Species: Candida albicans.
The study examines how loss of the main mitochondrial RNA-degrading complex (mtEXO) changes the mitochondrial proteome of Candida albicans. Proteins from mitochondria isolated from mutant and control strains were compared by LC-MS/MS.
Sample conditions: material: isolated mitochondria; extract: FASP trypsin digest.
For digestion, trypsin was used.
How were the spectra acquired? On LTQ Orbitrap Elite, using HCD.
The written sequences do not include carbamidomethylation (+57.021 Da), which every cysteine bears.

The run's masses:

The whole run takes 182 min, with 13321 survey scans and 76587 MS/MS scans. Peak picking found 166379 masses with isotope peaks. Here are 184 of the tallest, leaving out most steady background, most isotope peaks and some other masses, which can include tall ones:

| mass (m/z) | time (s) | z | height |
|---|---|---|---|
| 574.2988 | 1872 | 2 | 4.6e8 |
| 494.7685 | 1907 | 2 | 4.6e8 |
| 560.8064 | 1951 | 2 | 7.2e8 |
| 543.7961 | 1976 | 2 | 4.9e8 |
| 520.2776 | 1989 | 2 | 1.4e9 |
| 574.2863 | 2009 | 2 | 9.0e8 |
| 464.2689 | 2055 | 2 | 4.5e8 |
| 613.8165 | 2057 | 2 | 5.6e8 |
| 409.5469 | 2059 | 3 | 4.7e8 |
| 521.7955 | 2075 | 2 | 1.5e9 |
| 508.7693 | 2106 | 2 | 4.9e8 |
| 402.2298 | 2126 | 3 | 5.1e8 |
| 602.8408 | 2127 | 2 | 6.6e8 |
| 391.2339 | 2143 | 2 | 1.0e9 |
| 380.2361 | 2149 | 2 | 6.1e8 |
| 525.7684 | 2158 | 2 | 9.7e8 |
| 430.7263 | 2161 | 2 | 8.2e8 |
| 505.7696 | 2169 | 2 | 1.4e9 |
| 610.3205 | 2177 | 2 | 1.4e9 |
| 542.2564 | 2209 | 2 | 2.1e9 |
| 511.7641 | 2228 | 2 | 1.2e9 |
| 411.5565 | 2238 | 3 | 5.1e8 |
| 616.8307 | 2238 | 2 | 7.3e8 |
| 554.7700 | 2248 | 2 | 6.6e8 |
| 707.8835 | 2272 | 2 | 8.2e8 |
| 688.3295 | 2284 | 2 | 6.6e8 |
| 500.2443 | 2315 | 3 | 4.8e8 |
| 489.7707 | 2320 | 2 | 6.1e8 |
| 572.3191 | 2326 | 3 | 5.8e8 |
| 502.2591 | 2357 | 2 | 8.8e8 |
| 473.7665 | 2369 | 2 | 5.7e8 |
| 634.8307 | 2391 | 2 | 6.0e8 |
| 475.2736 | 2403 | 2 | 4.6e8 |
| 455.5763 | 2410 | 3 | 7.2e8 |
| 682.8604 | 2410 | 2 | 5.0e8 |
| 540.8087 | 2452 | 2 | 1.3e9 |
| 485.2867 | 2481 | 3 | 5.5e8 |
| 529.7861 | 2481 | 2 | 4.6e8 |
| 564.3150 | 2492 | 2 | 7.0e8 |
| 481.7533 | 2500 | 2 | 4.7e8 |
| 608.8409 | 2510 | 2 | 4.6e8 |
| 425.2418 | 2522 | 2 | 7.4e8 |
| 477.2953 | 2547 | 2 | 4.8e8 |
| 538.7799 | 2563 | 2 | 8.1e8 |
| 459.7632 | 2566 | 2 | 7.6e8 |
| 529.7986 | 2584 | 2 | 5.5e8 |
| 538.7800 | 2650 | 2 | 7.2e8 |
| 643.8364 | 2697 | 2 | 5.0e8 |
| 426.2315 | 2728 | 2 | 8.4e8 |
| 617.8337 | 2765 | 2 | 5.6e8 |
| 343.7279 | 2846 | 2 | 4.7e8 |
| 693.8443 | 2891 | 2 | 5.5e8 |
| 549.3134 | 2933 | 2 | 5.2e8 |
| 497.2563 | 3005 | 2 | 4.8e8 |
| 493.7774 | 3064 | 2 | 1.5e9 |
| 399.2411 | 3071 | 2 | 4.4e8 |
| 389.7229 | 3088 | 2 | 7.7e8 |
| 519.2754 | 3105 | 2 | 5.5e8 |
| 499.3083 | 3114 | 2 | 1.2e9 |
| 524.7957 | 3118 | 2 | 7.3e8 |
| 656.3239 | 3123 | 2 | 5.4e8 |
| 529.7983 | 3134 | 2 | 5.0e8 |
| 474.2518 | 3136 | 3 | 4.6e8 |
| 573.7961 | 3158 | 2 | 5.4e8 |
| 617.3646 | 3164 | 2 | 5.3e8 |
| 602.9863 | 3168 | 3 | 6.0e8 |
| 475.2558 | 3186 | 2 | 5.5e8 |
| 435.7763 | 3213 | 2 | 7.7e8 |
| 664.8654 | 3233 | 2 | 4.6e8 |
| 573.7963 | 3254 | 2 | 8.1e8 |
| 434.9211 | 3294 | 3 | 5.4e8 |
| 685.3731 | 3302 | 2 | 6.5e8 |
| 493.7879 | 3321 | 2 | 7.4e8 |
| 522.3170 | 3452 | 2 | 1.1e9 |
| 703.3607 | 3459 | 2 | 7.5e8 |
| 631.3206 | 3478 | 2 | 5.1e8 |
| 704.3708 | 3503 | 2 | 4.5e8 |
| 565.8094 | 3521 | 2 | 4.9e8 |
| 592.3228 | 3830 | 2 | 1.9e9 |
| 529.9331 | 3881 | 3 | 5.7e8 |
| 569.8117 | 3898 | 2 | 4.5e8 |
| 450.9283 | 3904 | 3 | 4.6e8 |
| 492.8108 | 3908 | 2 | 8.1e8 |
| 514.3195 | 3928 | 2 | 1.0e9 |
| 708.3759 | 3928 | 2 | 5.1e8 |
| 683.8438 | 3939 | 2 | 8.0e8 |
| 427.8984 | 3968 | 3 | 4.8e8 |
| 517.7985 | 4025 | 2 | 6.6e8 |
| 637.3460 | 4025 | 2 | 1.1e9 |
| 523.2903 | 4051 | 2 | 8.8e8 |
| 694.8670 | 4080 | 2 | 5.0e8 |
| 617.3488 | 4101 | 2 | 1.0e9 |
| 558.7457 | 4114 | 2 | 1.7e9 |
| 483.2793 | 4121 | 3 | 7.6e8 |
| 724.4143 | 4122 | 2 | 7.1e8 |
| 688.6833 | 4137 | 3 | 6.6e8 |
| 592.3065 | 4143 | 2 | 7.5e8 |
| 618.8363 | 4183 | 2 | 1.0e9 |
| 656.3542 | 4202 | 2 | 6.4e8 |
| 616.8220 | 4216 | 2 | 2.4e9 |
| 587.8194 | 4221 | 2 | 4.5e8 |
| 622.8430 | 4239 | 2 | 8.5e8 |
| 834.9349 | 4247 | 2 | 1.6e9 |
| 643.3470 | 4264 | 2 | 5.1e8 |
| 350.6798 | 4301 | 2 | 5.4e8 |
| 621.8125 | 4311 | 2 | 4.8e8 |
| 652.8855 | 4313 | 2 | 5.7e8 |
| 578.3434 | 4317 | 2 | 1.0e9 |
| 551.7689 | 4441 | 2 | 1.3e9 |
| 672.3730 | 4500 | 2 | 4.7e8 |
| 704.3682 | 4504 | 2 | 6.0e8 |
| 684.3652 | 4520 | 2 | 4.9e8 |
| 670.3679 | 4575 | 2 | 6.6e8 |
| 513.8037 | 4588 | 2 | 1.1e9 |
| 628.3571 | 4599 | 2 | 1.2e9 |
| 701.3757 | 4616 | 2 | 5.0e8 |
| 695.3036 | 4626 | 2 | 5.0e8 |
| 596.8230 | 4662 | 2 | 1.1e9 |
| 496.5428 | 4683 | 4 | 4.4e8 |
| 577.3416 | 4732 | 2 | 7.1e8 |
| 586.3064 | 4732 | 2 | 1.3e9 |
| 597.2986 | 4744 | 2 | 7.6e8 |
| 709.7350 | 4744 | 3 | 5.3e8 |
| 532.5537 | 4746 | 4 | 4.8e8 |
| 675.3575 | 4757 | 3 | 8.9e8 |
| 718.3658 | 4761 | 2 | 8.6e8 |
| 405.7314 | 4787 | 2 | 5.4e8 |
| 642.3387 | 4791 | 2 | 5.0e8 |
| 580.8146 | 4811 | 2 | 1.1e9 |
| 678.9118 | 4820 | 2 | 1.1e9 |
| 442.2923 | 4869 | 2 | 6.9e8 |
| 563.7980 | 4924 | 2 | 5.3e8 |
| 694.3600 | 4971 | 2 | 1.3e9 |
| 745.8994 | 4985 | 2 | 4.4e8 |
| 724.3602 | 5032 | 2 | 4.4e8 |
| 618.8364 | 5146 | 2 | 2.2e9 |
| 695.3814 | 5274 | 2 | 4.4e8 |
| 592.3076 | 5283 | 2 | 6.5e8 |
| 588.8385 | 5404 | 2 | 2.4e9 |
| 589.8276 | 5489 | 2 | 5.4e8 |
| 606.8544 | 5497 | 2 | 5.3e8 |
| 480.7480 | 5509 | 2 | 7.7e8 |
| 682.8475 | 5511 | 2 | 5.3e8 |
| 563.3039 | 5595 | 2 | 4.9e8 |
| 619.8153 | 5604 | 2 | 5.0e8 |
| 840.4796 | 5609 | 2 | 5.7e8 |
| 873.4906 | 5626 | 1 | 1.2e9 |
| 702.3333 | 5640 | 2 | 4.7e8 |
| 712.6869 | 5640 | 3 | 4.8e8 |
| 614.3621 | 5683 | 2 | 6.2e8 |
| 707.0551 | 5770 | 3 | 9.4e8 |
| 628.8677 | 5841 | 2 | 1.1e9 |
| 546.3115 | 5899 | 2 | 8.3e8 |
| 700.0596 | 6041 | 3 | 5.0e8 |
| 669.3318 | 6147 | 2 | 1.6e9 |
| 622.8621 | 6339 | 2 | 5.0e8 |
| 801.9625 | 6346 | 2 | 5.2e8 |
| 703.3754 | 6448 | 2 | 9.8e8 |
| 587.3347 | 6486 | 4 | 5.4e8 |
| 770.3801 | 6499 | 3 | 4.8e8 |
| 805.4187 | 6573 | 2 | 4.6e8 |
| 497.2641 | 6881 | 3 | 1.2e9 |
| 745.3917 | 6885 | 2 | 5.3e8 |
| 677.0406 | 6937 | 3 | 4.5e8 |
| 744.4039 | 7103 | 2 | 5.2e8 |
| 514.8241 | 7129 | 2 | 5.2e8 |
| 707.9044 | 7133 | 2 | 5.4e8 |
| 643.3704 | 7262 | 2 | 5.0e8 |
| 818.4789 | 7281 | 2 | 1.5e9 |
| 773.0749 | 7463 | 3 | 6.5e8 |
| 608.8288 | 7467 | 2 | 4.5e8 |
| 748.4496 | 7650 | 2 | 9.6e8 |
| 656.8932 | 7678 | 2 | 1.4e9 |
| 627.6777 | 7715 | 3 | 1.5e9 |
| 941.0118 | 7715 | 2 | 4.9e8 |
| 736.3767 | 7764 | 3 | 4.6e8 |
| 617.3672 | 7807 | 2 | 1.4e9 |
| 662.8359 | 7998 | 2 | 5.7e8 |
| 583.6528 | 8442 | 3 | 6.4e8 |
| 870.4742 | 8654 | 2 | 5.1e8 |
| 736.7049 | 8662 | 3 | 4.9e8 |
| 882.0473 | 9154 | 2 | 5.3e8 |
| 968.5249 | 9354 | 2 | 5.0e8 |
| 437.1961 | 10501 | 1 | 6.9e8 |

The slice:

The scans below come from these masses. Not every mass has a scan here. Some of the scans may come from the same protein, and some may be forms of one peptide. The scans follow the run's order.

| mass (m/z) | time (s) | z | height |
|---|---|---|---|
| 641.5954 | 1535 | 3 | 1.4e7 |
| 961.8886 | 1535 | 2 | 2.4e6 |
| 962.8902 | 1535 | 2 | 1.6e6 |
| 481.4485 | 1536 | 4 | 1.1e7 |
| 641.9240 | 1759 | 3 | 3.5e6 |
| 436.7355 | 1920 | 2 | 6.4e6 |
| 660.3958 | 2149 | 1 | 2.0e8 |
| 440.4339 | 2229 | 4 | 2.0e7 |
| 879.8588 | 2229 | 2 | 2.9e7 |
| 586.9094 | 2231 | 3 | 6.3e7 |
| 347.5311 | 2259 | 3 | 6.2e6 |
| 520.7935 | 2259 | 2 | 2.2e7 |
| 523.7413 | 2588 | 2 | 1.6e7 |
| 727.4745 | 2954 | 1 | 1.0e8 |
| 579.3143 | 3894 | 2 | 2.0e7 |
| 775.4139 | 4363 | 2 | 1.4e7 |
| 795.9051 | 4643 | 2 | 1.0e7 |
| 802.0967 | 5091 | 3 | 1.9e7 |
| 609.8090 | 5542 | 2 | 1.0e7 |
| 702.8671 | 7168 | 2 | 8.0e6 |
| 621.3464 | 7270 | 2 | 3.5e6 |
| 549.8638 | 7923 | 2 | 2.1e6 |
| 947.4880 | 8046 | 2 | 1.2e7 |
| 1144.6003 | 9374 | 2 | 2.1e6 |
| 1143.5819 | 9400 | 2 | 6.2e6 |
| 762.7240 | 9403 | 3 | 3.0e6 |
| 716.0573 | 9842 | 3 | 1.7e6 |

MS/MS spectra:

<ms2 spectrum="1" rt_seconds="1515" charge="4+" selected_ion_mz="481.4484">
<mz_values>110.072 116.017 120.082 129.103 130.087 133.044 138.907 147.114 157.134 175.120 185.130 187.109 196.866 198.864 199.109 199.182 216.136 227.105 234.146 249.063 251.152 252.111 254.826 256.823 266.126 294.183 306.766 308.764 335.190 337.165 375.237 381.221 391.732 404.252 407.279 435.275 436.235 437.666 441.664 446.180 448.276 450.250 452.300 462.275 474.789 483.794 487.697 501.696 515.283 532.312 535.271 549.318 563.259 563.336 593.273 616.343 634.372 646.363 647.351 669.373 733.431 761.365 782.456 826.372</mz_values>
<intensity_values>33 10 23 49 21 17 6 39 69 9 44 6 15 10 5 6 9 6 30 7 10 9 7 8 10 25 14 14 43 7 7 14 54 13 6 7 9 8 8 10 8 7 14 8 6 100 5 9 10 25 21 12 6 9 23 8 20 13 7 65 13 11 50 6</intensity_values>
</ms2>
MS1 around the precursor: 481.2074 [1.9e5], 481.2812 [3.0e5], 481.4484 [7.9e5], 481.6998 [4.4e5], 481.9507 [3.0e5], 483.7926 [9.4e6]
Best candidate: NHHHMGCQCPECSLR
Match confidence: 90%
From: Uncharacterized protein (CAALFM_C200760CA, Q5AD19)
Labelled peaks: 175.120 [y1]; 375.237 [y3]; 535.271 [y4]; 761.365 [y6]; 252.111 [b2]; 437.666 [b7++]; 501.696 [b8++]; 110.072 [H immonium]; 133.044 [C(cam) immonium]

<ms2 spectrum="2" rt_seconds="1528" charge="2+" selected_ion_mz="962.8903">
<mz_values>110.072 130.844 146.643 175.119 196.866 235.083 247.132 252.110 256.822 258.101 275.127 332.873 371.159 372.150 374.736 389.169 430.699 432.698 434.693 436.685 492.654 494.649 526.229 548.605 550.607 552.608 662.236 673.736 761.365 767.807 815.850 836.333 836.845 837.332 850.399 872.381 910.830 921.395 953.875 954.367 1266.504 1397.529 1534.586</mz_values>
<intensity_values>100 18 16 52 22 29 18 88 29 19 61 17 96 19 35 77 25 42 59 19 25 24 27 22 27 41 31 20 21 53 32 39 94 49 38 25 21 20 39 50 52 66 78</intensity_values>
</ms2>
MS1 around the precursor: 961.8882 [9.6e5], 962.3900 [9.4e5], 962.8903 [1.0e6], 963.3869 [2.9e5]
Best candidate: NHHHMGCQCPECSLR picked at isotope +2
Match confidence: 99%
From: Uncharacterized protein (CAALFM_C200760CA, Q5AD19)
Labelled peaks: 175.119 [y1]; 761.365 [y6]; 921.395 [y7]; 1266.504 [y10]; 767.807 [y12++]; 836.333 [y13++]; 252.110 [b2]; 389.169 [b3]; 526.229 [b4]; 235.083 [b2-NH3]; 371.159 [b3-H2O]; 247.132 [int HH-CO]; 275.127 [int HH]; 110.072 [H immonium]

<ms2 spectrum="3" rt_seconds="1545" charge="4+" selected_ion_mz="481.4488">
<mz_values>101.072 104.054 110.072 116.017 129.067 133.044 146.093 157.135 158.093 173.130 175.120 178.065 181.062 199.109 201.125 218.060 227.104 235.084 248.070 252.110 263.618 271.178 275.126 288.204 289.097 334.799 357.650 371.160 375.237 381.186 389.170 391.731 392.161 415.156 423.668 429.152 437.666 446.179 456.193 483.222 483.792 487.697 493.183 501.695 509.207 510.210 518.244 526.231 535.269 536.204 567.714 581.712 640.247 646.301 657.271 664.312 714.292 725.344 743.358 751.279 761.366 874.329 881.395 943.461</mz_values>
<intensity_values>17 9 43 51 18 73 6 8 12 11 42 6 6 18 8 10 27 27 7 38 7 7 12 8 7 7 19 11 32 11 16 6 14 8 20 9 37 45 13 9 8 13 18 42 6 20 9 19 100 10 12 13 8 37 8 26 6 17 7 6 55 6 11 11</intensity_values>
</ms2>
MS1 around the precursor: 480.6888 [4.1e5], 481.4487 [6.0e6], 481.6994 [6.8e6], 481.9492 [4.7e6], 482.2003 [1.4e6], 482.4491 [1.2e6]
The same precursor as scan 1. The peaks in common include scan 1's b2, b7++, b8++, y1, y3, y4 and y6.
Best candidate: NHHHMGCQCPECSLR
Match confidence: 99%
From: Uncharacterized protein (CAALFM_C200760CA, Q5AD19)
Labelled peaks: 175.120 [y1]; 288.204 [y2]; 375.237 [y3]; 535.269 [y4]; 664.312 [y5]; 761.366 [y6]; 381.186 [y6++]; 252.110 [b2]; 389.170 [b3]; 526.231 [b4]; 263.618 [b4++]; 657.271 [b5]; 714.292 [b6]; 357.650 [b6++]; 874.329 [b7]; 437.666 [b7++]; 501.695 [b8++]; 334.799 [b8+++]; 581.712 [b9++]; 158.093 [y1-NH3]; 271.178 [y2-NH3]; 518.244 [y4-NH3]; 646.301 [y5-H2O]; 743.358 [y6-H2O]; 235.084 [b2-NH3]; 371.160 [b3-H2O]; 509.207 [b4-NH3]; 640.247 [b5-NH3]; 429.152 [b7-NH3++]; 493.183 [b8-NH3++]; 173.130 [int SL-CO]; 199.109 [int PE-CO]; 201.125 [int SL]; 218.060 [int GC]; 227.104 [int PE]; 248.070 [int CS]; 275.126 [int HH]; 289.097 [int CQ]; 101.072 [Q immonium]; 104.054 [M immonium]; 110.072 [H immonium]; 133.044 [C(cam) immonium]

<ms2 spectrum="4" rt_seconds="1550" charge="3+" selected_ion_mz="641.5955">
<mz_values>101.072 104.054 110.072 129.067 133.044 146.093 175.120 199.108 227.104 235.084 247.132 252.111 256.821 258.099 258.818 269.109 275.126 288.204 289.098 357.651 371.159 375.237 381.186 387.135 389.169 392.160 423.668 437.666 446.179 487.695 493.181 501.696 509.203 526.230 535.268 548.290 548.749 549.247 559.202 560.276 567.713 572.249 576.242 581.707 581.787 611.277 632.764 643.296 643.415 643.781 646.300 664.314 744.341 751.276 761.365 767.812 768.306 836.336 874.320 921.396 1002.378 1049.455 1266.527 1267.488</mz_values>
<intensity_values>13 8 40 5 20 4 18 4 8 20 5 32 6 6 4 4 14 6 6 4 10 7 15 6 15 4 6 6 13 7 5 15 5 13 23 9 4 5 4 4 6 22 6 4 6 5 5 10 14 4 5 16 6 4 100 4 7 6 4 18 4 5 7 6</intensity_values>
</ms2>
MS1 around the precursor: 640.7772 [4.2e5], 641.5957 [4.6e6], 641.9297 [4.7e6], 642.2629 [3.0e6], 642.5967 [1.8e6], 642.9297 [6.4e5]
The same neutral mass as scan 1, in a different charge state. Recurring here: that scan's b2, b7++, b8++, y1, y3, y4 and y6.
Best candidate: NHHHMGCQCPECSLR
Match confidence: 99%
From: Uncharacterized protein (CAALFM_C200760CA, Q5AD19)
Labelled peaks: 175.120 [y1]; 288.204 [y2]; 375.237 [y3]; 535.268 [y4]; 664.314 [y5]; 761.365 [y6]; 381.186 [y6++]; 921.396 [y7]; 1049.455 [y8]; 767.812 [y12++]; 836.336 [y13++]; 252.111 [b2]; 389.169 [b3]; 526.230 [b4]; 357.651 [b6++]; 874.320 [b7]; 437.666 [b7++]; 1002.378 [b8]; 501.696 [b8++]; 581.707 [b9++]; 646.300 [y5-H2O]; 744.341 [y6-NH3]; 235.084 [b2-NH3]; 371.159 [b3-H2O]; 509.203 [b4-NH3]; 493.181 [b8-NH3++]; 199.108 [int PE-CO]; 227.104 [int PE]; 247.132 [int HH-CO]; 269.109 [int HM]; 275.126 [int HH]; 289.098 [int CQ]; 387.135 [int CPE]; 101.072 [Q immonium]; 104.054 [M immonium]; 110.072 [H immonium]; 133.044 [C(cam) immonium]

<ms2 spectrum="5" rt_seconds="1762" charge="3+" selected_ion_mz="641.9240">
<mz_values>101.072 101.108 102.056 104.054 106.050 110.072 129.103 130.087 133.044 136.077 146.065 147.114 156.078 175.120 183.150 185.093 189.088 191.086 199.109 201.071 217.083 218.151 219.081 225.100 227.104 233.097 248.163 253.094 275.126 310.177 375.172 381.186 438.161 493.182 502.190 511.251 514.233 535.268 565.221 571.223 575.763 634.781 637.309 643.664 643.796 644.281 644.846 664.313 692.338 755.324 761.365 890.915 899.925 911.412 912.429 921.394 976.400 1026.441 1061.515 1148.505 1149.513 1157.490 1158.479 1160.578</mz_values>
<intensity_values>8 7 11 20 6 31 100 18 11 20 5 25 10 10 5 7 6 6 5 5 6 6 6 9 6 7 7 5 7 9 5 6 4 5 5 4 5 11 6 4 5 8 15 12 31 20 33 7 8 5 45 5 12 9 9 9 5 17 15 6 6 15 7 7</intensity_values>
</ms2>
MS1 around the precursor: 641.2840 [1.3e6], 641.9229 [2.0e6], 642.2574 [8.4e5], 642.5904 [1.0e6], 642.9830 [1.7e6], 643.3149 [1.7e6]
Compared with scan 3, the neutral mass is about 0.98 Da heavier. The peaks in common include that scan's y1, y4, y5, y6 and y6++. Shifted by that mass, divided by the ion's charge: scan 3's b2 to 253.094, b7++ to 438.161, b8++ to 502.190.
Best candidate: N(deam)HHHMGCQCPECSLR
Match confidence: 95%
From: Uncharacterized protein (CAALFM_C200760CA, Q5AD19)
Labelled peaks: 175.120 [y1]; 535.268 [y4]; 664.313 [y5]; 761.365 [y6]; 381.186 [y6++]; 921.394 [y7]; 253.094 [b2]; 438.161 [b7++]; 502.190 [b8++]; 493.182 [b8-H2O++]; 225.100 [a2]; 101.072 [Q immonium]; 102.056 [E immonium]; 104.054 [M immonium]; 110.072 [H immonium]; 133.044 [C(cam) immonium]

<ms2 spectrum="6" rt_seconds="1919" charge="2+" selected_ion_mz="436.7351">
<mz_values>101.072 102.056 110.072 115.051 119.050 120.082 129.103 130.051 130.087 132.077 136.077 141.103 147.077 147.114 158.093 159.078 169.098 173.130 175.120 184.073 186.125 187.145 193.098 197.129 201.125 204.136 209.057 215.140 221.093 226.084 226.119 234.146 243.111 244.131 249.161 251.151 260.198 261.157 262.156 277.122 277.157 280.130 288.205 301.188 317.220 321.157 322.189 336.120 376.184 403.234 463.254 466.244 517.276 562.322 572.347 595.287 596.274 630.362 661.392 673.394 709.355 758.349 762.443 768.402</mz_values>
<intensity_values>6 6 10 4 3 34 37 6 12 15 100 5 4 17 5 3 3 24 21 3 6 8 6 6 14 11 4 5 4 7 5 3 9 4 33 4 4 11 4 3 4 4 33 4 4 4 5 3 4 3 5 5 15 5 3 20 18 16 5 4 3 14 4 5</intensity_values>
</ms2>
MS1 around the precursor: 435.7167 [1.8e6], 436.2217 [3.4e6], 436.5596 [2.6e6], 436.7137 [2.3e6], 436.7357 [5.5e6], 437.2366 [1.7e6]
Best candidate: NQINDLR
Match confidence: 99%
From: Proteasome regulatory particle lid subunit (RPN12, Q59SD0)
Labelled peaks: 175.120 [y1]; 288.205 [y2]; 403.234 [y3]; 517.276 [y4]; 630.362 [y5]; 243.111 [b2]; 158.093 [y1-NH3]; 226.084 [b2-NH3]; 101.072 [Q immonium]

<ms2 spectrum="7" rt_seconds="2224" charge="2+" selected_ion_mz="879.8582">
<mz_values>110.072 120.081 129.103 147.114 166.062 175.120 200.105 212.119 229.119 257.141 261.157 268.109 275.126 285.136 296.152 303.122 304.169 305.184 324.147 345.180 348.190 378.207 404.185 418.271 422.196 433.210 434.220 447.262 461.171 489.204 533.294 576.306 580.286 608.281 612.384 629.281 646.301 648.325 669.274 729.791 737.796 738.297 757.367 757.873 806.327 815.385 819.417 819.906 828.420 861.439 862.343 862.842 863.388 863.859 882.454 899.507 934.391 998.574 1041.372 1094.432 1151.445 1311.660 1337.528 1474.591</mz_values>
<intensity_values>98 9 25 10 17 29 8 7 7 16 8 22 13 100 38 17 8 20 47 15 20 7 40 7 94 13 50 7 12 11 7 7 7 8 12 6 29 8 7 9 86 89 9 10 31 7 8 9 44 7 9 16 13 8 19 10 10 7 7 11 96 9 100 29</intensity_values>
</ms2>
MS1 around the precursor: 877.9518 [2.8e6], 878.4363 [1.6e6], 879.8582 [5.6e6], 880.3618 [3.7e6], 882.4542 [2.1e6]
Best candidate: FHHWGCQCPDCVR
Match confidence: 99%
From: Uncharacterized protein (CAALFM_C200760CA, Q5AD19)
Labelled peaks: 175.120 [y1]; 434.220 [y3]; 646.301 [y5]; 806.327 [y6]; 934.391 [y7]; 1094.432 [y8]; 1151.445 [y9]; 1337.528 [y10]; 1474.591 [y11]; 737.796 [y11++]; 285.136 [b2]; 422.196 [b3]; 608.281 [b4]; 629.281 [y5-NH3]; 404.185 [b3-H2O]; 257.141 [a2]; 580.286 [a4]; 275.126 [int HH]; 296.152 [int HW-CO]; 324.147 [int HW]; 110.072 [H immonium]; 120.081 [F immonium]; 738.297 [y11++ isotope]

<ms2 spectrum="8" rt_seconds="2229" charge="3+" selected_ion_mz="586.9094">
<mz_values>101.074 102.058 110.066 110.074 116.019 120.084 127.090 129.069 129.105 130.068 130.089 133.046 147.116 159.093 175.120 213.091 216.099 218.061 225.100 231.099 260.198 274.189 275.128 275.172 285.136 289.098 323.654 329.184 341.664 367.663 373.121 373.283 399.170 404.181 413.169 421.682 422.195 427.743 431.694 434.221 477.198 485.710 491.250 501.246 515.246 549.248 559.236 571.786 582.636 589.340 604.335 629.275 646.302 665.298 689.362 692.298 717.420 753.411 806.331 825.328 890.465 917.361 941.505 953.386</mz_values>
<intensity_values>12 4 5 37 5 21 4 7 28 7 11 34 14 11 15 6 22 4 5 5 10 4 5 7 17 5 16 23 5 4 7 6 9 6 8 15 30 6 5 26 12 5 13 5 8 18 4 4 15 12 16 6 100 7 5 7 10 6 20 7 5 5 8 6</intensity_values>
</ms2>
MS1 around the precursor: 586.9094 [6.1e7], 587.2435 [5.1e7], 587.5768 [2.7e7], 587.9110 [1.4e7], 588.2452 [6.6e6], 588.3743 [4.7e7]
The same neutral mass as scan 7, at another charge and at about the same time. Shared peaks include scan 7's b2, b3, y1, y3, y5 and y6.
Best candidate: FHHWGCQCPDCVR
Match confidence: 99%
From: Uncharacterized protein (CAALFM_C200760CA, Q5AD19)
Labelled peaks: 175.120 [y1]; 274.189 [y2]; 434.221 [y3]; 549.248 [y4]; 275.128 [y4++]; 646.302 [y5]; 323.654 [y5++]; 806.331 [y6]; 285.136 [b2]; 422.195 [b3]; 665.298 [b5]; 825.328 [b6]; 413.169 [b6++]; 953.386 [b7]; 477.198 [b7++]; 629.275 [y5-NH3]; 917.361 [y7-NH3]; 404.181 [b3-H2O]; 218.061 [int GC]; 289.098 [int CQ]; 373.121 [int CPD]; 110.074 [H immonium]; 120.084 [F immonium]; 159.093 [W immonium]

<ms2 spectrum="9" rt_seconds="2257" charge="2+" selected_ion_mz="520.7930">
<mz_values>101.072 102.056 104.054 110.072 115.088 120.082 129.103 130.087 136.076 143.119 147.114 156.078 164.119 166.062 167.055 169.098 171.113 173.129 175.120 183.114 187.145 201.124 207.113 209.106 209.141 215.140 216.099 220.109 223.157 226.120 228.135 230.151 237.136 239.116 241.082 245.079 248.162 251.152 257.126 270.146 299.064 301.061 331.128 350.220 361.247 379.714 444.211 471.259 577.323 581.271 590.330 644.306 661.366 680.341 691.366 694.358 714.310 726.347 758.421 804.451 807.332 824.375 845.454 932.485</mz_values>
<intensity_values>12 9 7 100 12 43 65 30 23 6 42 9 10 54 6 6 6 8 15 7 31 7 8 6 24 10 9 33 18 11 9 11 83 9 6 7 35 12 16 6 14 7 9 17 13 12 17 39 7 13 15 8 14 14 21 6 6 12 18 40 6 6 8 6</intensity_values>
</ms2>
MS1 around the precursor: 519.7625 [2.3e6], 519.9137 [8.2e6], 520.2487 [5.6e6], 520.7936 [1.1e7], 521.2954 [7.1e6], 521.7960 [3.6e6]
Best candidate: VHINTDITK
Match confidence: 99%
From: Proteasome regulatory particle lid subunit (RPN12, Q59SD0)
Labelled peaks: 147.114 [y1]; 248.162 [y2]; 361.247 [y3]; 577.323 [y5]; 691.366 [y6]; 804.451 [y7]; 471.259 [y8++]; 237.136 [b2]; 350.220 [b3]; 680.341 [b6]; 129.103 [y1-H2O]; 130.087 [y1-NH3]; 230.151 [y2-H2O]; 209.141 [a2]; 187.145 [int IT-CO]; 215.140 [int IT]; 216.099 [int NT]; 223.157 [int HI-CO]; 228.135 [int IN]; 251.152 [int HI]; 331.128 [int NTD]; 444.211 [int INTD]; 110.072 [H immonium]

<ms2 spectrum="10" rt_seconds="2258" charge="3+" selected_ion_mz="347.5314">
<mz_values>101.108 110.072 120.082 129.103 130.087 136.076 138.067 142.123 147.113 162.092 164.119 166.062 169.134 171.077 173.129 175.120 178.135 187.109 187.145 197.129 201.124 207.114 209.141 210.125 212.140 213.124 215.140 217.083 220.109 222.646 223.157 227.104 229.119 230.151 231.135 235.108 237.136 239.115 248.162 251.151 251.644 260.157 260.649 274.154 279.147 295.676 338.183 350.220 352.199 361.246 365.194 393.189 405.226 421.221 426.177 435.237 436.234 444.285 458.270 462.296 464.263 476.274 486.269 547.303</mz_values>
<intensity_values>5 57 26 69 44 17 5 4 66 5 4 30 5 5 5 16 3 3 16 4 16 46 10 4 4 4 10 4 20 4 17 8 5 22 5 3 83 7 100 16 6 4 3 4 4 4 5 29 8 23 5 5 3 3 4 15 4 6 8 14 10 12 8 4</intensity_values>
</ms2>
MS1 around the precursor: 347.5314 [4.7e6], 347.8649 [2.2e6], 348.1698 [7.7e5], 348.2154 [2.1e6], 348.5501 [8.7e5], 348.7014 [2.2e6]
Same neutral mass as scan 9, in a different charge state and at about the same time. Recurring here: scan 9's b2, b3, y1, y2 and y3.
Best candidate: VHINTDITK
Match confidence: 99%
From: Proteasome regulatory particle lid subunit (RPN12, Q59SD0)
Labelled peaks: 147.113 [y1]; 248.162 [y2]; 361.246 [y3]; 476.274 [y4]; 237.136 [b2]; 350.220 [b3]; 464.263 [b4]; 129.103 [y1-H2O]; 130.087 [y1-NH3]; 230.151 [y2-H2O]; 231.135 [y2-NH3]; 547.303 [b5-H2O]; 274.154 [b5-H2O++]; 209.141 [a2]; 187.145 [int IT-CO]; 197.129 [int IT-H2O]; 201.124 [int DI-CO]; 215.140 [int IT]; 217.083 [int TD]; 223.157 [int HI-CO]; 229.119 [int DI]; 251.151 [int HI]; 365.194 [int HIN]; 101.108 [K immonium]; 110.072 [H immonium]

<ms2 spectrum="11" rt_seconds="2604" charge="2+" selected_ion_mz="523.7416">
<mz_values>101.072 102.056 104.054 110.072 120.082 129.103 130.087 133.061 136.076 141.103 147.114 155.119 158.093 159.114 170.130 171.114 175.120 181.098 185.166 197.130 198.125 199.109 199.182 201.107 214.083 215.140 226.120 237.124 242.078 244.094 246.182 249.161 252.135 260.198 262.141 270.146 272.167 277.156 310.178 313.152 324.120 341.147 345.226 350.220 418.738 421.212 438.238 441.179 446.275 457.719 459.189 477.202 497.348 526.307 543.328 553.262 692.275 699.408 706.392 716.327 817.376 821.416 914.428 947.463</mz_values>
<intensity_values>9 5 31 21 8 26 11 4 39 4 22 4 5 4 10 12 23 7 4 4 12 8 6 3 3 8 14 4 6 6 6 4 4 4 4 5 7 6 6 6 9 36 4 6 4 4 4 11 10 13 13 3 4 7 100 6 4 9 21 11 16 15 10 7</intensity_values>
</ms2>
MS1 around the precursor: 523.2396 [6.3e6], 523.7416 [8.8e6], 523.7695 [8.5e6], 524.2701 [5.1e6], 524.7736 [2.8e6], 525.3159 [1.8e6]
Best candidate: unassigned

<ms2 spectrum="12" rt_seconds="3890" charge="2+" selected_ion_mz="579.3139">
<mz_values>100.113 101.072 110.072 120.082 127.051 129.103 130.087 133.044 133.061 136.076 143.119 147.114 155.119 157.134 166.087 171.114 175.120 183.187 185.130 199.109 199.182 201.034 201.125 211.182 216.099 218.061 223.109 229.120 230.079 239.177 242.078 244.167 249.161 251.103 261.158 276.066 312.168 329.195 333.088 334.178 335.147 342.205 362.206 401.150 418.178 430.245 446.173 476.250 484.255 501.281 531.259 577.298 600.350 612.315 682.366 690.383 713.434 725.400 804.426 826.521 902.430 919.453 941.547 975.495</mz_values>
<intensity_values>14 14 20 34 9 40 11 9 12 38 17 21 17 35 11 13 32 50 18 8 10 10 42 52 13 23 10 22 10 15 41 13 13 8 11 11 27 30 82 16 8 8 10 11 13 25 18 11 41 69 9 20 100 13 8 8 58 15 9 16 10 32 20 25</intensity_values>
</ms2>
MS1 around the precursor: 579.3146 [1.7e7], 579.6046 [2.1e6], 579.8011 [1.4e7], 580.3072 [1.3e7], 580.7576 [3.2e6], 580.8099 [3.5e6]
Best candidate: GCNILVATPGR
Match confidence: 99%
From: ATP-dependent RNA helicase DBP7 (DBP7, Q59S50)
Labelled peaks: 175.120 [y1]; 329.195 [y3]; 430.245 [y4]; 501.281 [y5]; 600.350 [y6]; 713.434 [y7]; 826.521 [y8]; 218.061 [b2]; 312.168 [y3-NH3]; 484.255 [y5-NH3]; 133.044 [C(cam) immonium]

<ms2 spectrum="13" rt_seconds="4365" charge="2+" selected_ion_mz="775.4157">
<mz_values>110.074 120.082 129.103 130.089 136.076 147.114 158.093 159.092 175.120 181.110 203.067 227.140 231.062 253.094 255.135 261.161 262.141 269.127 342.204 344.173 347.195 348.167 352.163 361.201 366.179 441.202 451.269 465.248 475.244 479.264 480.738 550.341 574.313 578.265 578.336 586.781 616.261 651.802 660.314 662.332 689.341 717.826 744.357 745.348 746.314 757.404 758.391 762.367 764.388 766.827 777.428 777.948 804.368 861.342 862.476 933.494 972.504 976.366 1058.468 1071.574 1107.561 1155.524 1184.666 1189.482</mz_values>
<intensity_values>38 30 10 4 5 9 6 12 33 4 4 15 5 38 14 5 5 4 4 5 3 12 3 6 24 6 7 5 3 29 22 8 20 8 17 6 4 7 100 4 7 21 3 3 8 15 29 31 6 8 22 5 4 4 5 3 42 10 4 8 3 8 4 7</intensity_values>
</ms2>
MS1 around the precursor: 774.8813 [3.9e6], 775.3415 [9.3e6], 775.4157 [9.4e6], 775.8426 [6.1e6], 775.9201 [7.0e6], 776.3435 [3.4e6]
Best candidate: HDLLVPLPSNTTDK
Match confidence: 99%
From: Proteasome regulatory particle lid subunit (RPN12, Q59SD0)
Labelled peaks: 147.114 [y1]; 262.141 [y2]; 762.367 [y7]; 972.504 [y9]; 1071.574 [y10]; 1184.666 [y11]; 253.094 [b2]; 366.179 [b3]; 479.264 [b4]; 578.336 [b5]; 129.103 [y1-H2O]; 130.089 [y1-NH3]; 744.357 [y7-H2O]; 348.167 [b3-H2O]; 451.269 [a4]; 550.341 [a5]; 342.204 [int DLL]; 616.261 [int PSNTTD]; 110.074 [H immonium]
Likely interfering peptide: DDFPDRDDVNWR, charge 2, m/z 775.34; its peaks: 175.120 [y1]; 231.062 [b2]; 361.201 [y2]; 475.244 [y3]; 574.313 [y4]; 689.341 [y5]; 746.314 [b6]; 804.368 [y6]; 861.342 [b7]; 976.366 [b8]; 1189.482 [b10]

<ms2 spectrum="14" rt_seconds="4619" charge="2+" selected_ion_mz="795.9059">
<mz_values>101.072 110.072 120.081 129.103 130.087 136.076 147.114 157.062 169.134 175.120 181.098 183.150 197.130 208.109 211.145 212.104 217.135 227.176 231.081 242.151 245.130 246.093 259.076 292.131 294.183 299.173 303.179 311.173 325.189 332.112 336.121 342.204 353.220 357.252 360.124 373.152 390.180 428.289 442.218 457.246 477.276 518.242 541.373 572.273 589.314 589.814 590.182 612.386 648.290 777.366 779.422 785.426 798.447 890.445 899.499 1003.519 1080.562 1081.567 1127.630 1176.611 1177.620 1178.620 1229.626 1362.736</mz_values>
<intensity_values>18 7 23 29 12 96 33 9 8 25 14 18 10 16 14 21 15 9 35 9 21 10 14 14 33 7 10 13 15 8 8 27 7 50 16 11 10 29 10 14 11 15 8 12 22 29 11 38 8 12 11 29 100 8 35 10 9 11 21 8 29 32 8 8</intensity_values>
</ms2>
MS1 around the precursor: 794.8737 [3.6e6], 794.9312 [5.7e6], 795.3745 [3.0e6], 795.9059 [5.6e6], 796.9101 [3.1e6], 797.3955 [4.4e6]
Best candidate: GDYQGCQQLLAPIK
Match confidence: 90%
From: Proteasome regulatory particle lid subunit (RPN12, Q59SD0)
Labelled peaks: 147.114 [y1]; 357.252 [y3]; 428.289 [y4]; 541.373 [y5]; 1127.630 [y10]; 336.121 [b3]; 129.103 [y1-H2O]; 130.087 [y1-NH3]; 101.072 [Q immonium]; 136.076 [Y immonium]

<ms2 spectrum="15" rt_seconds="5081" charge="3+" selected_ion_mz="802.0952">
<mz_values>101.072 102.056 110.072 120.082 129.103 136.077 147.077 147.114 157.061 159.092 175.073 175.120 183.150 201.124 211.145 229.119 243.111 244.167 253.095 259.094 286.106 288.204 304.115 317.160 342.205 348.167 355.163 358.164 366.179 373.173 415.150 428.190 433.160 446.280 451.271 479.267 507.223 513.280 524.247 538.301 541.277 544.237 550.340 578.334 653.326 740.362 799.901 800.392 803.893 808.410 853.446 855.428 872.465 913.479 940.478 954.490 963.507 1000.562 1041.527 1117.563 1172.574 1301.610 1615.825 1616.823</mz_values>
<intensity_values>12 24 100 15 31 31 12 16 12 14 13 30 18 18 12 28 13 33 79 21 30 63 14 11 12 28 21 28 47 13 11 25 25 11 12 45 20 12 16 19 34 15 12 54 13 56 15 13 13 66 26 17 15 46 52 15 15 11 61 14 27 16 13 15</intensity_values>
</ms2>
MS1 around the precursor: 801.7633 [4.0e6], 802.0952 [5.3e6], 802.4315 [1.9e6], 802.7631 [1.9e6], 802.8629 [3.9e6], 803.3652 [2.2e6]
Best candidate: HDLLVPLPSNTTDKNQINDLR picked at isotope +1
Match confidence: 90%
From: Proteasome regulatory particle lid subunit (RPN12, Q59SD0)
Labelled peaks: 175.120 [y1]; 288.204 [y2]; 872.465 [y7]; 1000.562 [y8]; 1615.825 [y14]; 808.410 [y14++]; 913.479 [y16++]; 253.095 [b2]; 366.179 [b3]; 479.267 [b4]; 578.334 [b5]; 799.901 [y14-NH3++]; 348.167 [b3-H2O]; 451.271 [a4]; 550.340 [a5]; 342.205 [int DLL]; 101.072 [Q immonium]; 110.072 [H immonium]; 1616.823 [y14 isotope]

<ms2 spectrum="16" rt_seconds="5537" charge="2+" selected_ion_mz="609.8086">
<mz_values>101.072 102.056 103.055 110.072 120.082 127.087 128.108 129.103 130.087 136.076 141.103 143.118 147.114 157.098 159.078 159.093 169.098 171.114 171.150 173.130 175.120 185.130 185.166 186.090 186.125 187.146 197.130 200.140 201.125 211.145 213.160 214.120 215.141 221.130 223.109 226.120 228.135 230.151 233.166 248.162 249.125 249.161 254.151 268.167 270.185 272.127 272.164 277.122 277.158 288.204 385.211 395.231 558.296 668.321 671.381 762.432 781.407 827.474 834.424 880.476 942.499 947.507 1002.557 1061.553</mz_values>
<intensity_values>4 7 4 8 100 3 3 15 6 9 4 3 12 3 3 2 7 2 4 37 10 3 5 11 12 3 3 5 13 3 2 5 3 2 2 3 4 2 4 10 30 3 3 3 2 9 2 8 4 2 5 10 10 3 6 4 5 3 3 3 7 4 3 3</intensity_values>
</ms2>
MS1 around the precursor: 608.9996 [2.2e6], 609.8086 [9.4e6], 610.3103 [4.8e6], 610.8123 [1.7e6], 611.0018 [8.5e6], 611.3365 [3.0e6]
Best candidate: FEDGVIYFTK
Match confidence: 99%
From: Proteasome regulatory particle lid subunit (RPN12, Q59SD0)
Labelled peaks: 147.114 [y1]; 248.162 [y2]; 395.231 [y3]; 558.296 [y4]; 671.381 [y5]; 827.474 [y7]; 942.499 [y8]; 277.122 [b2]; 129.103 [y1-H2O]; 130.087 [y1-NH3]; 230.151 [y2-H2O]; 249.125 [a2]; 157.098 [int GV]; 185.166 [int VI-CO]; 213.160 [int VI]; 249.161 [int IY-CO]; 270.185 [int GVI]; 272.127 [int DGV]; 277.158 [int IY]; 385.211 [int DGVI]; 102.056 [E immonium]; 120.082 [F immonium]; 136.076 [Y immonium]

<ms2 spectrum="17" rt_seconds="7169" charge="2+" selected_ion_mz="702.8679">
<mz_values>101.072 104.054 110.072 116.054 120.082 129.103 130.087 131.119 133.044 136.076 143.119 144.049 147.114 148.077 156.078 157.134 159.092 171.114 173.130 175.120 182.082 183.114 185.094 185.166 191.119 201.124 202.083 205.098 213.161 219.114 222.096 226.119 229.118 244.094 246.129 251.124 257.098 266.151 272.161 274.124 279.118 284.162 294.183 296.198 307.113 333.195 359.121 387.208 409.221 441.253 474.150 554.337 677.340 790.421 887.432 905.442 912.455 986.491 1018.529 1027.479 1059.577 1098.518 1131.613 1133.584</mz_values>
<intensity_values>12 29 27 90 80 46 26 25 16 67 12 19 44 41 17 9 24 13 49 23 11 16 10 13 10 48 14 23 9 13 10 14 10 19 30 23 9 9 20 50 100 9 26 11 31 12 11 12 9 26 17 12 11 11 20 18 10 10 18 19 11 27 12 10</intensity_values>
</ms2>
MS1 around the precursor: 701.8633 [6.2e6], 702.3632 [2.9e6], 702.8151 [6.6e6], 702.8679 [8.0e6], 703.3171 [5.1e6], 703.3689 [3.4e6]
Best candidate: CLLSQEN(deam)KVGAGK
Match confidence: 20%
Other contenders: CLLSQ(deam)ENKVGAGK, 10%; anything else, 70%
From: PCI domain-containing protein (CAALFM_C303540WA, A0A1D8PJQ8), if the peptide is right
Labelled peaks (first sequence): 147.114 [y1]; 1018.529 [y10]; 1131.613 [y11]; 274.124 [b2]; 387.208 [b3]; 129.103 [y1-H2O]; 130.087 [y1-NH3]; 133.044 [a1]; 246.129 [a2]; 101.072 [Q immonium]

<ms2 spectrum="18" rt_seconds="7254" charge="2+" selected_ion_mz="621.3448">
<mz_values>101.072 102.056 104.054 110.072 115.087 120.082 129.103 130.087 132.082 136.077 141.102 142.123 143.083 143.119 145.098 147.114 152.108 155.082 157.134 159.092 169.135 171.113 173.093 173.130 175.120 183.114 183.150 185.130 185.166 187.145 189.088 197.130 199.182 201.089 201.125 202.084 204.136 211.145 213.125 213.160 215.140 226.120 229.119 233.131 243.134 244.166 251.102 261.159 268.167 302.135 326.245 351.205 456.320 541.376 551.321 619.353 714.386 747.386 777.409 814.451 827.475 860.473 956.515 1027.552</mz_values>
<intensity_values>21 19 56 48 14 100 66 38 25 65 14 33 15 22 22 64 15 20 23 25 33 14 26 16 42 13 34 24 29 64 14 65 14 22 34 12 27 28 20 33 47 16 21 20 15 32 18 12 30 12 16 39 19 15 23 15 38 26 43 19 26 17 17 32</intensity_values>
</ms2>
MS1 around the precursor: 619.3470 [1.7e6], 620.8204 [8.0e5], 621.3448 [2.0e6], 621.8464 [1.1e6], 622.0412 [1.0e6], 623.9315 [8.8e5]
Best candidate: LTAEIYSLFGK
Match confidence: 99%
From: Proteasome regulatory particle lid subunit (RPN12, Q59SD0)
Labelled peaks: 147.114 [y1]; 204.136 [y2]; 351.205 [y3]; 551.321 [y5]; 714.386 [y6]; 827.475 [y7]; 956.515 [y8]; 1027.552 [y9]; 215.140 [b2]; 129.103 [y1-H2O]; 130.087 [y1-NH3]; 197.130 [b2-H2O]; 268.167 [b3-H2O]; 187.145 [a2]; 302.135 [int TAE]; 102.056 [E immonium]; 120.082 [F immonium]; 136.077 [Y immonium]

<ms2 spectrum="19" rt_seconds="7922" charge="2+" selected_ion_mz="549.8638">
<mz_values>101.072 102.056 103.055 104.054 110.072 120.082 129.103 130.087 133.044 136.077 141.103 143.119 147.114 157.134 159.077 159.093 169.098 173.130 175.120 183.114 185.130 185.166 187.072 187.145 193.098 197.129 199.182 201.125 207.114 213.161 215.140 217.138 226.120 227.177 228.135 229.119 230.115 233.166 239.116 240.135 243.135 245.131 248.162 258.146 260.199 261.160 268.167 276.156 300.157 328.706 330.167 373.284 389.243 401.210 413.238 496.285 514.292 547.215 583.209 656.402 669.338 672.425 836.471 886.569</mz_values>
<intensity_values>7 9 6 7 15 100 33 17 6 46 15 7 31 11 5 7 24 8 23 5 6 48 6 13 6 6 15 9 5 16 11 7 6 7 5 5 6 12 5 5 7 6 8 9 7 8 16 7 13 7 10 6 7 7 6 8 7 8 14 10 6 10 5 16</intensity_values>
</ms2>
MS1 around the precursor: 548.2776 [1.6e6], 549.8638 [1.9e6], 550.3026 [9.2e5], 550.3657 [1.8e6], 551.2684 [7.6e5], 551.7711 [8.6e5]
Best candidate: LVTLDALLLK
Match confidence: 99%
From: ATP-dependent RNA helicase DBP7 (DBP7, Q59S50)
Labelled peaks: 147.114 [y1]; 260.199 [y2]; 373.284 [y3]; 886.569 [y8]; 213.161 [b2]; 129.103 [y1-H2O]; 130.087 [y1-NH3]; 185.166 [a2]

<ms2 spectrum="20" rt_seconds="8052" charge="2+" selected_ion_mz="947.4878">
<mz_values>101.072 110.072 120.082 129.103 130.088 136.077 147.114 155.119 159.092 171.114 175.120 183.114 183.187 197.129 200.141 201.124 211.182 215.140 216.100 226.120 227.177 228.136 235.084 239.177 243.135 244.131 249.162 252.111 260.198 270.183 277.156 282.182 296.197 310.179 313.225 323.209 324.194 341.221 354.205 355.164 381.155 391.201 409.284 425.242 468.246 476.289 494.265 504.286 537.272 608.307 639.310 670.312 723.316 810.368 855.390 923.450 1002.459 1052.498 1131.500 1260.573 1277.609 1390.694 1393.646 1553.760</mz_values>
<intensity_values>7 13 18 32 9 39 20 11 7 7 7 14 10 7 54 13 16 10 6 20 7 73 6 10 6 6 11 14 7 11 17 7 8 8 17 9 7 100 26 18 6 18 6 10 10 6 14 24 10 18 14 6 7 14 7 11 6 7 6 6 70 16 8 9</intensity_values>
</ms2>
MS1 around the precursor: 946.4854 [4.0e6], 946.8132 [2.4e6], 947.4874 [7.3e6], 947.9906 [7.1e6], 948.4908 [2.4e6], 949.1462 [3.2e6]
Best candidate: NLLYLPQELSDANFEK
Match confidence: 99%
From: Proteasome regulatory particle lid subunit (RPN12, Q59SD0)
Labelled peaks: 147.114 [y1]; 537.272 [y4]; 608.307 [y5]; 810.368 [y7]; 923.450 [y8]; 1052.498 [y9]; 1277.609 [y11]; 639.310 [y11++]; 1390.694 [y12]; 1553.760 [y13]; 228.136 [b2]; 341.221 [b3]; 504.286 [b4]; 129.103 [y1-H2O]; 130.088 [y1-NH3]; 1260.573 [y11-NH3]; 323.209 [b3-H2O]; 324.194 [b3-NH3]; 200.141 [a2]; 313.225 [a3]; 476.289 [a4]; 183.114 [int LS-H2O]; 201.124 [int LS]; 215.140 [int EL-CO]; 226.120 [int PQ]; 227.177 [int LL]; 243.135 [int EL]; 249.162 [int LY-CO]; 277.156 [int LY]; 355.164 [int PQE]; 468.246 [int LPQE]; 670.312 [int PQELSD]; 101.072 [Q immonium]; 120.082 [F immonium]; 136.077 [Y immonium]

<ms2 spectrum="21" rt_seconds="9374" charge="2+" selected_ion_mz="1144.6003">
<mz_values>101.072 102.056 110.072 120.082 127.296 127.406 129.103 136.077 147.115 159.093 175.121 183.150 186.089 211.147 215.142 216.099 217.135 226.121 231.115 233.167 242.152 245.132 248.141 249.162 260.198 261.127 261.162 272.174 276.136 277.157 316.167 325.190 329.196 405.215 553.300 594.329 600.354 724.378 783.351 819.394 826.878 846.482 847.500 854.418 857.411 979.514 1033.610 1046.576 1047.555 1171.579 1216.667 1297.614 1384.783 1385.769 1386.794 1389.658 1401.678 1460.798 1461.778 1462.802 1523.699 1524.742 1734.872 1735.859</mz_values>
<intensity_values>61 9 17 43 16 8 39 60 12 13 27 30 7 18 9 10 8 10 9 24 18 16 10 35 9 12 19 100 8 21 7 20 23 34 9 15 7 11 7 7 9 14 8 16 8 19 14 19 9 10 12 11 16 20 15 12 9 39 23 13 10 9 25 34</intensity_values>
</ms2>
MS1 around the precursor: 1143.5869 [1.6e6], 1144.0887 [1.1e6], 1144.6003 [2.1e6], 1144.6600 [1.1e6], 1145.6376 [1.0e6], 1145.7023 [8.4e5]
Best candidate: YLQFPINLESNLMEGNYIK picked at isotope +2
Match confidence: 90%
From: Proteasome regulatory particle lid subunit (RPN12, Q59SD0)
Labelled peaks: 147.115 [y1]; 260.198 [y2]; 594.329 [y5]; 854.418 [y7]; 1297.614 [y11]; 1524.742 [y13]; 1734.872 [y15]; 277.157 [b2]; 405.215 [b3]; 129.103 [y1-H2O]; 249.162 [a2]; 325.190 [int PIN]; 101.072 [Q immonium]; 102.056 [E immonium]; 120.082 [F immonium]; 136.077 [Y immonium]

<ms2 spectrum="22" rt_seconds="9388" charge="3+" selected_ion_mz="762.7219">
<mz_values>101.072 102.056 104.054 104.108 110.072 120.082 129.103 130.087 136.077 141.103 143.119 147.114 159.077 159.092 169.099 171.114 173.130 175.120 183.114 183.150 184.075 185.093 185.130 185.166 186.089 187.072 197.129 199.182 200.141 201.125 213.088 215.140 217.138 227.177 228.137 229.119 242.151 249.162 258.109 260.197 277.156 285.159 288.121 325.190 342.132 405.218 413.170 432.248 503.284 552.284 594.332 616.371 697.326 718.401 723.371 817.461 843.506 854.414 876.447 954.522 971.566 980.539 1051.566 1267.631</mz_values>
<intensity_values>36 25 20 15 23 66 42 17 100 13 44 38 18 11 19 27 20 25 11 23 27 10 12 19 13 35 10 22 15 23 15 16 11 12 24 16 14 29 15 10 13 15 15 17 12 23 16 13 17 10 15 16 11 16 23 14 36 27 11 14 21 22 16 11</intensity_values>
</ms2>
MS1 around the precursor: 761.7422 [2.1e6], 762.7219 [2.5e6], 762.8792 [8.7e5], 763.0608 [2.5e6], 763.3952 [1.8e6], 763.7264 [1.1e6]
Best candidate: YLQFPINLESNLMEGNYIK
Match confidence: 99%
From: Proteasome regulatory particle lid subunit (RPN12, Q59SD0)
Labelled peaks: 147.114 [y1]; 260.197 [y2]; 594.332 [y5]; 723.371 [y6]; 854.414 [y7]; 277.156 [b2]; 405.218 [b3]; 552.284 [b4]; 129.103 [y1-H2O]; 130.087 [y1-NH3]; 249.162 [a2]; 325.190 [int PIN]; 101.072 [Q immonium]; 102.056 [E immonium]; 104.054 [M immonium]; 120.082 [F immonium]; 136.077 [Y immonium]

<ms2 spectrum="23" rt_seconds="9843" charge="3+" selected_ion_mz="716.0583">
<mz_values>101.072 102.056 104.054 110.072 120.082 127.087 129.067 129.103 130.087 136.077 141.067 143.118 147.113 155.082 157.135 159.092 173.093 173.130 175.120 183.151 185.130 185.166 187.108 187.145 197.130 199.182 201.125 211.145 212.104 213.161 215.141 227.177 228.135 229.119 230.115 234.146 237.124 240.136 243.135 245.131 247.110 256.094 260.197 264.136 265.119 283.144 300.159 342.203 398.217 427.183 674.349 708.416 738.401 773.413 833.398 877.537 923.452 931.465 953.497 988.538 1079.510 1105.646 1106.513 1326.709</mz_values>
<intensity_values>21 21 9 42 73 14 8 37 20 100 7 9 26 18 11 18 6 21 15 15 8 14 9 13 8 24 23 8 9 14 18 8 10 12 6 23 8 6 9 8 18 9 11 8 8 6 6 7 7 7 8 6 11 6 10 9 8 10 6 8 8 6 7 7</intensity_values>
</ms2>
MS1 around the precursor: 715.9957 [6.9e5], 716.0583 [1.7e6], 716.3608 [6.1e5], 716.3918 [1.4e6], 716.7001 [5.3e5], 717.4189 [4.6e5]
Best candidate: QYEIIHPIAETLIDYLSK
Match confidence: 60%
Other contenders: anything else, 40%
From: PCI domain-containing protein (CAALFM_C303540WA, A0A1D8PJQ8), if the peptide is right
Labelled peaks: 147.113 [y1]; 234.146 [y2]; 738.401 [y6]; 129.103 [y1-H2O]; 130.087 [y1-NH3]; 101.072 [a1]; 264.136 [a2]; 342.203 [int LID]; 102.056 [E immonium]; 110.072 [H immonium]; 136.077 [Y immonium]

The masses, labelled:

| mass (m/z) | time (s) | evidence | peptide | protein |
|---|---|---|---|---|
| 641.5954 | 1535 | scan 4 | NHHHMGCQCPECSLR | Uncharacterized protein (Q5AD19) |
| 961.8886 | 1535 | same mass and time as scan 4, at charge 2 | NHHHMGCQCPECSLR | Uncharacterized protein (Q5AD19) |
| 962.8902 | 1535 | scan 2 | NHHHMGCQCPECSLR picked at isotope +2 | Uncharacterized protein (Q5AD19) |
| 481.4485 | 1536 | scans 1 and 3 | NHHHMGCQCPECSLR | Uncharacterized protein (Q5AD19) |
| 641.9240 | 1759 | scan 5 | N(deam)HHHMGCQCPECSLR | Uncharacterized protein (Q5AD19) |
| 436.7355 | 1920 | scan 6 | NQINDLR | RPN12 |
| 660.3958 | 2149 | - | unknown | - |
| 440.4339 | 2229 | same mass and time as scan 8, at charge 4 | FHHWGCQCPDCVR | Uncharacterized protein (Q5AD19) |
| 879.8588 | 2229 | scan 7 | FHHWGCQCPDCVR | Uncharacterized protein (Q5AD19) |
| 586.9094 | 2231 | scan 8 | FHHWGCQCPDCVR | Uncharacterized protein (Q5AD19) |
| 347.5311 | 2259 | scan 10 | VHINTDITK | RPN12 |
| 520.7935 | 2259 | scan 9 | VHINTDITK | RPN12 |
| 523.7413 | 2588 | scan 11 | unknown | - |
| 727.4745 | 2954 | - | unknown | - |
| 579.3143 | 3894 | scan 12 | GCNILVATPGR | DBP7 |
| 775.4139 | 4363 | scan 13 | HDLLVPLPSNTTDK | RPN12 |
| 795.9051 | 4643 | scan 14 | GDYQGCQQLLAPIK | RPN12 |
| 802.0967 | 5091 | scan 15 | HDLLVPLPSNTTDKNQINDLR picked at isotope +1 | RPN12 |
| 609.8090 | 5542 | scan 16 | FEDGVIYFTK | RPN12 |
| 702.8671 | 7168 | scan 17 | CLLSQEN(deam)KVGAGK (only a guess) | PCI domain-containing protein (A0A1D8PJQ8), if the peptide is right |
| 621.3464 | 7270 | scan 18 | LTAEIYSLFGK | RPN12 |
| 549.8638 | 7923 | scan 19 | LVTLDALLLK | DBP7 |
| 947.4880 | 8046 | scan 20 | NLLYLPQELSDANFEK | RPN12 |
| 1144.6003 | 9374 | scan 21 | YLQFPINLESNLMEGNYIK picked at isotope +2 | RPN12 |
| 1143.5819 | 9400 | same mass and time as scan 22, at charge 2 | YLQFPINLESNLMEGNYIK | RPN12 |
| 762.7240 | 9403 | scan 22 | YLQFPINLESNLMEGNYIK | RPN12 |
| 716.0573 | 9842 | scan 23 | QYEIIHPIAETLIDYLSK (uncertain) | PCI domain-containing protein (A0A1D8PJQ8), if the peptide is right |

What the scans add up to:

- Scans 1, 2, 3, 4, 5, 7 and 8: 2 peptides of Uncharacterized protein (CAALFM_C200760CA, Q5AD19). These scans cover residues 44-56 and 63-77 of its 121 residues.
- Scans 6, 9, 10, 13, 14, 15, 16, 18, 20, 21 and 22: 9 peptides of Proteasome regulatory particle lid subunit (RPN12, Q59SD0). These scans cover residues 6-30, 36-56, 100-108, 146-164, 213-228 and 241-250 of its 277 residues.
- Scans 12 and 19: 2 peptides of ATP-dependent RNA helicase DBP7 (DBP7, Q59S50). These scans cover residues 263-273 and 404-413 of its 727 residues.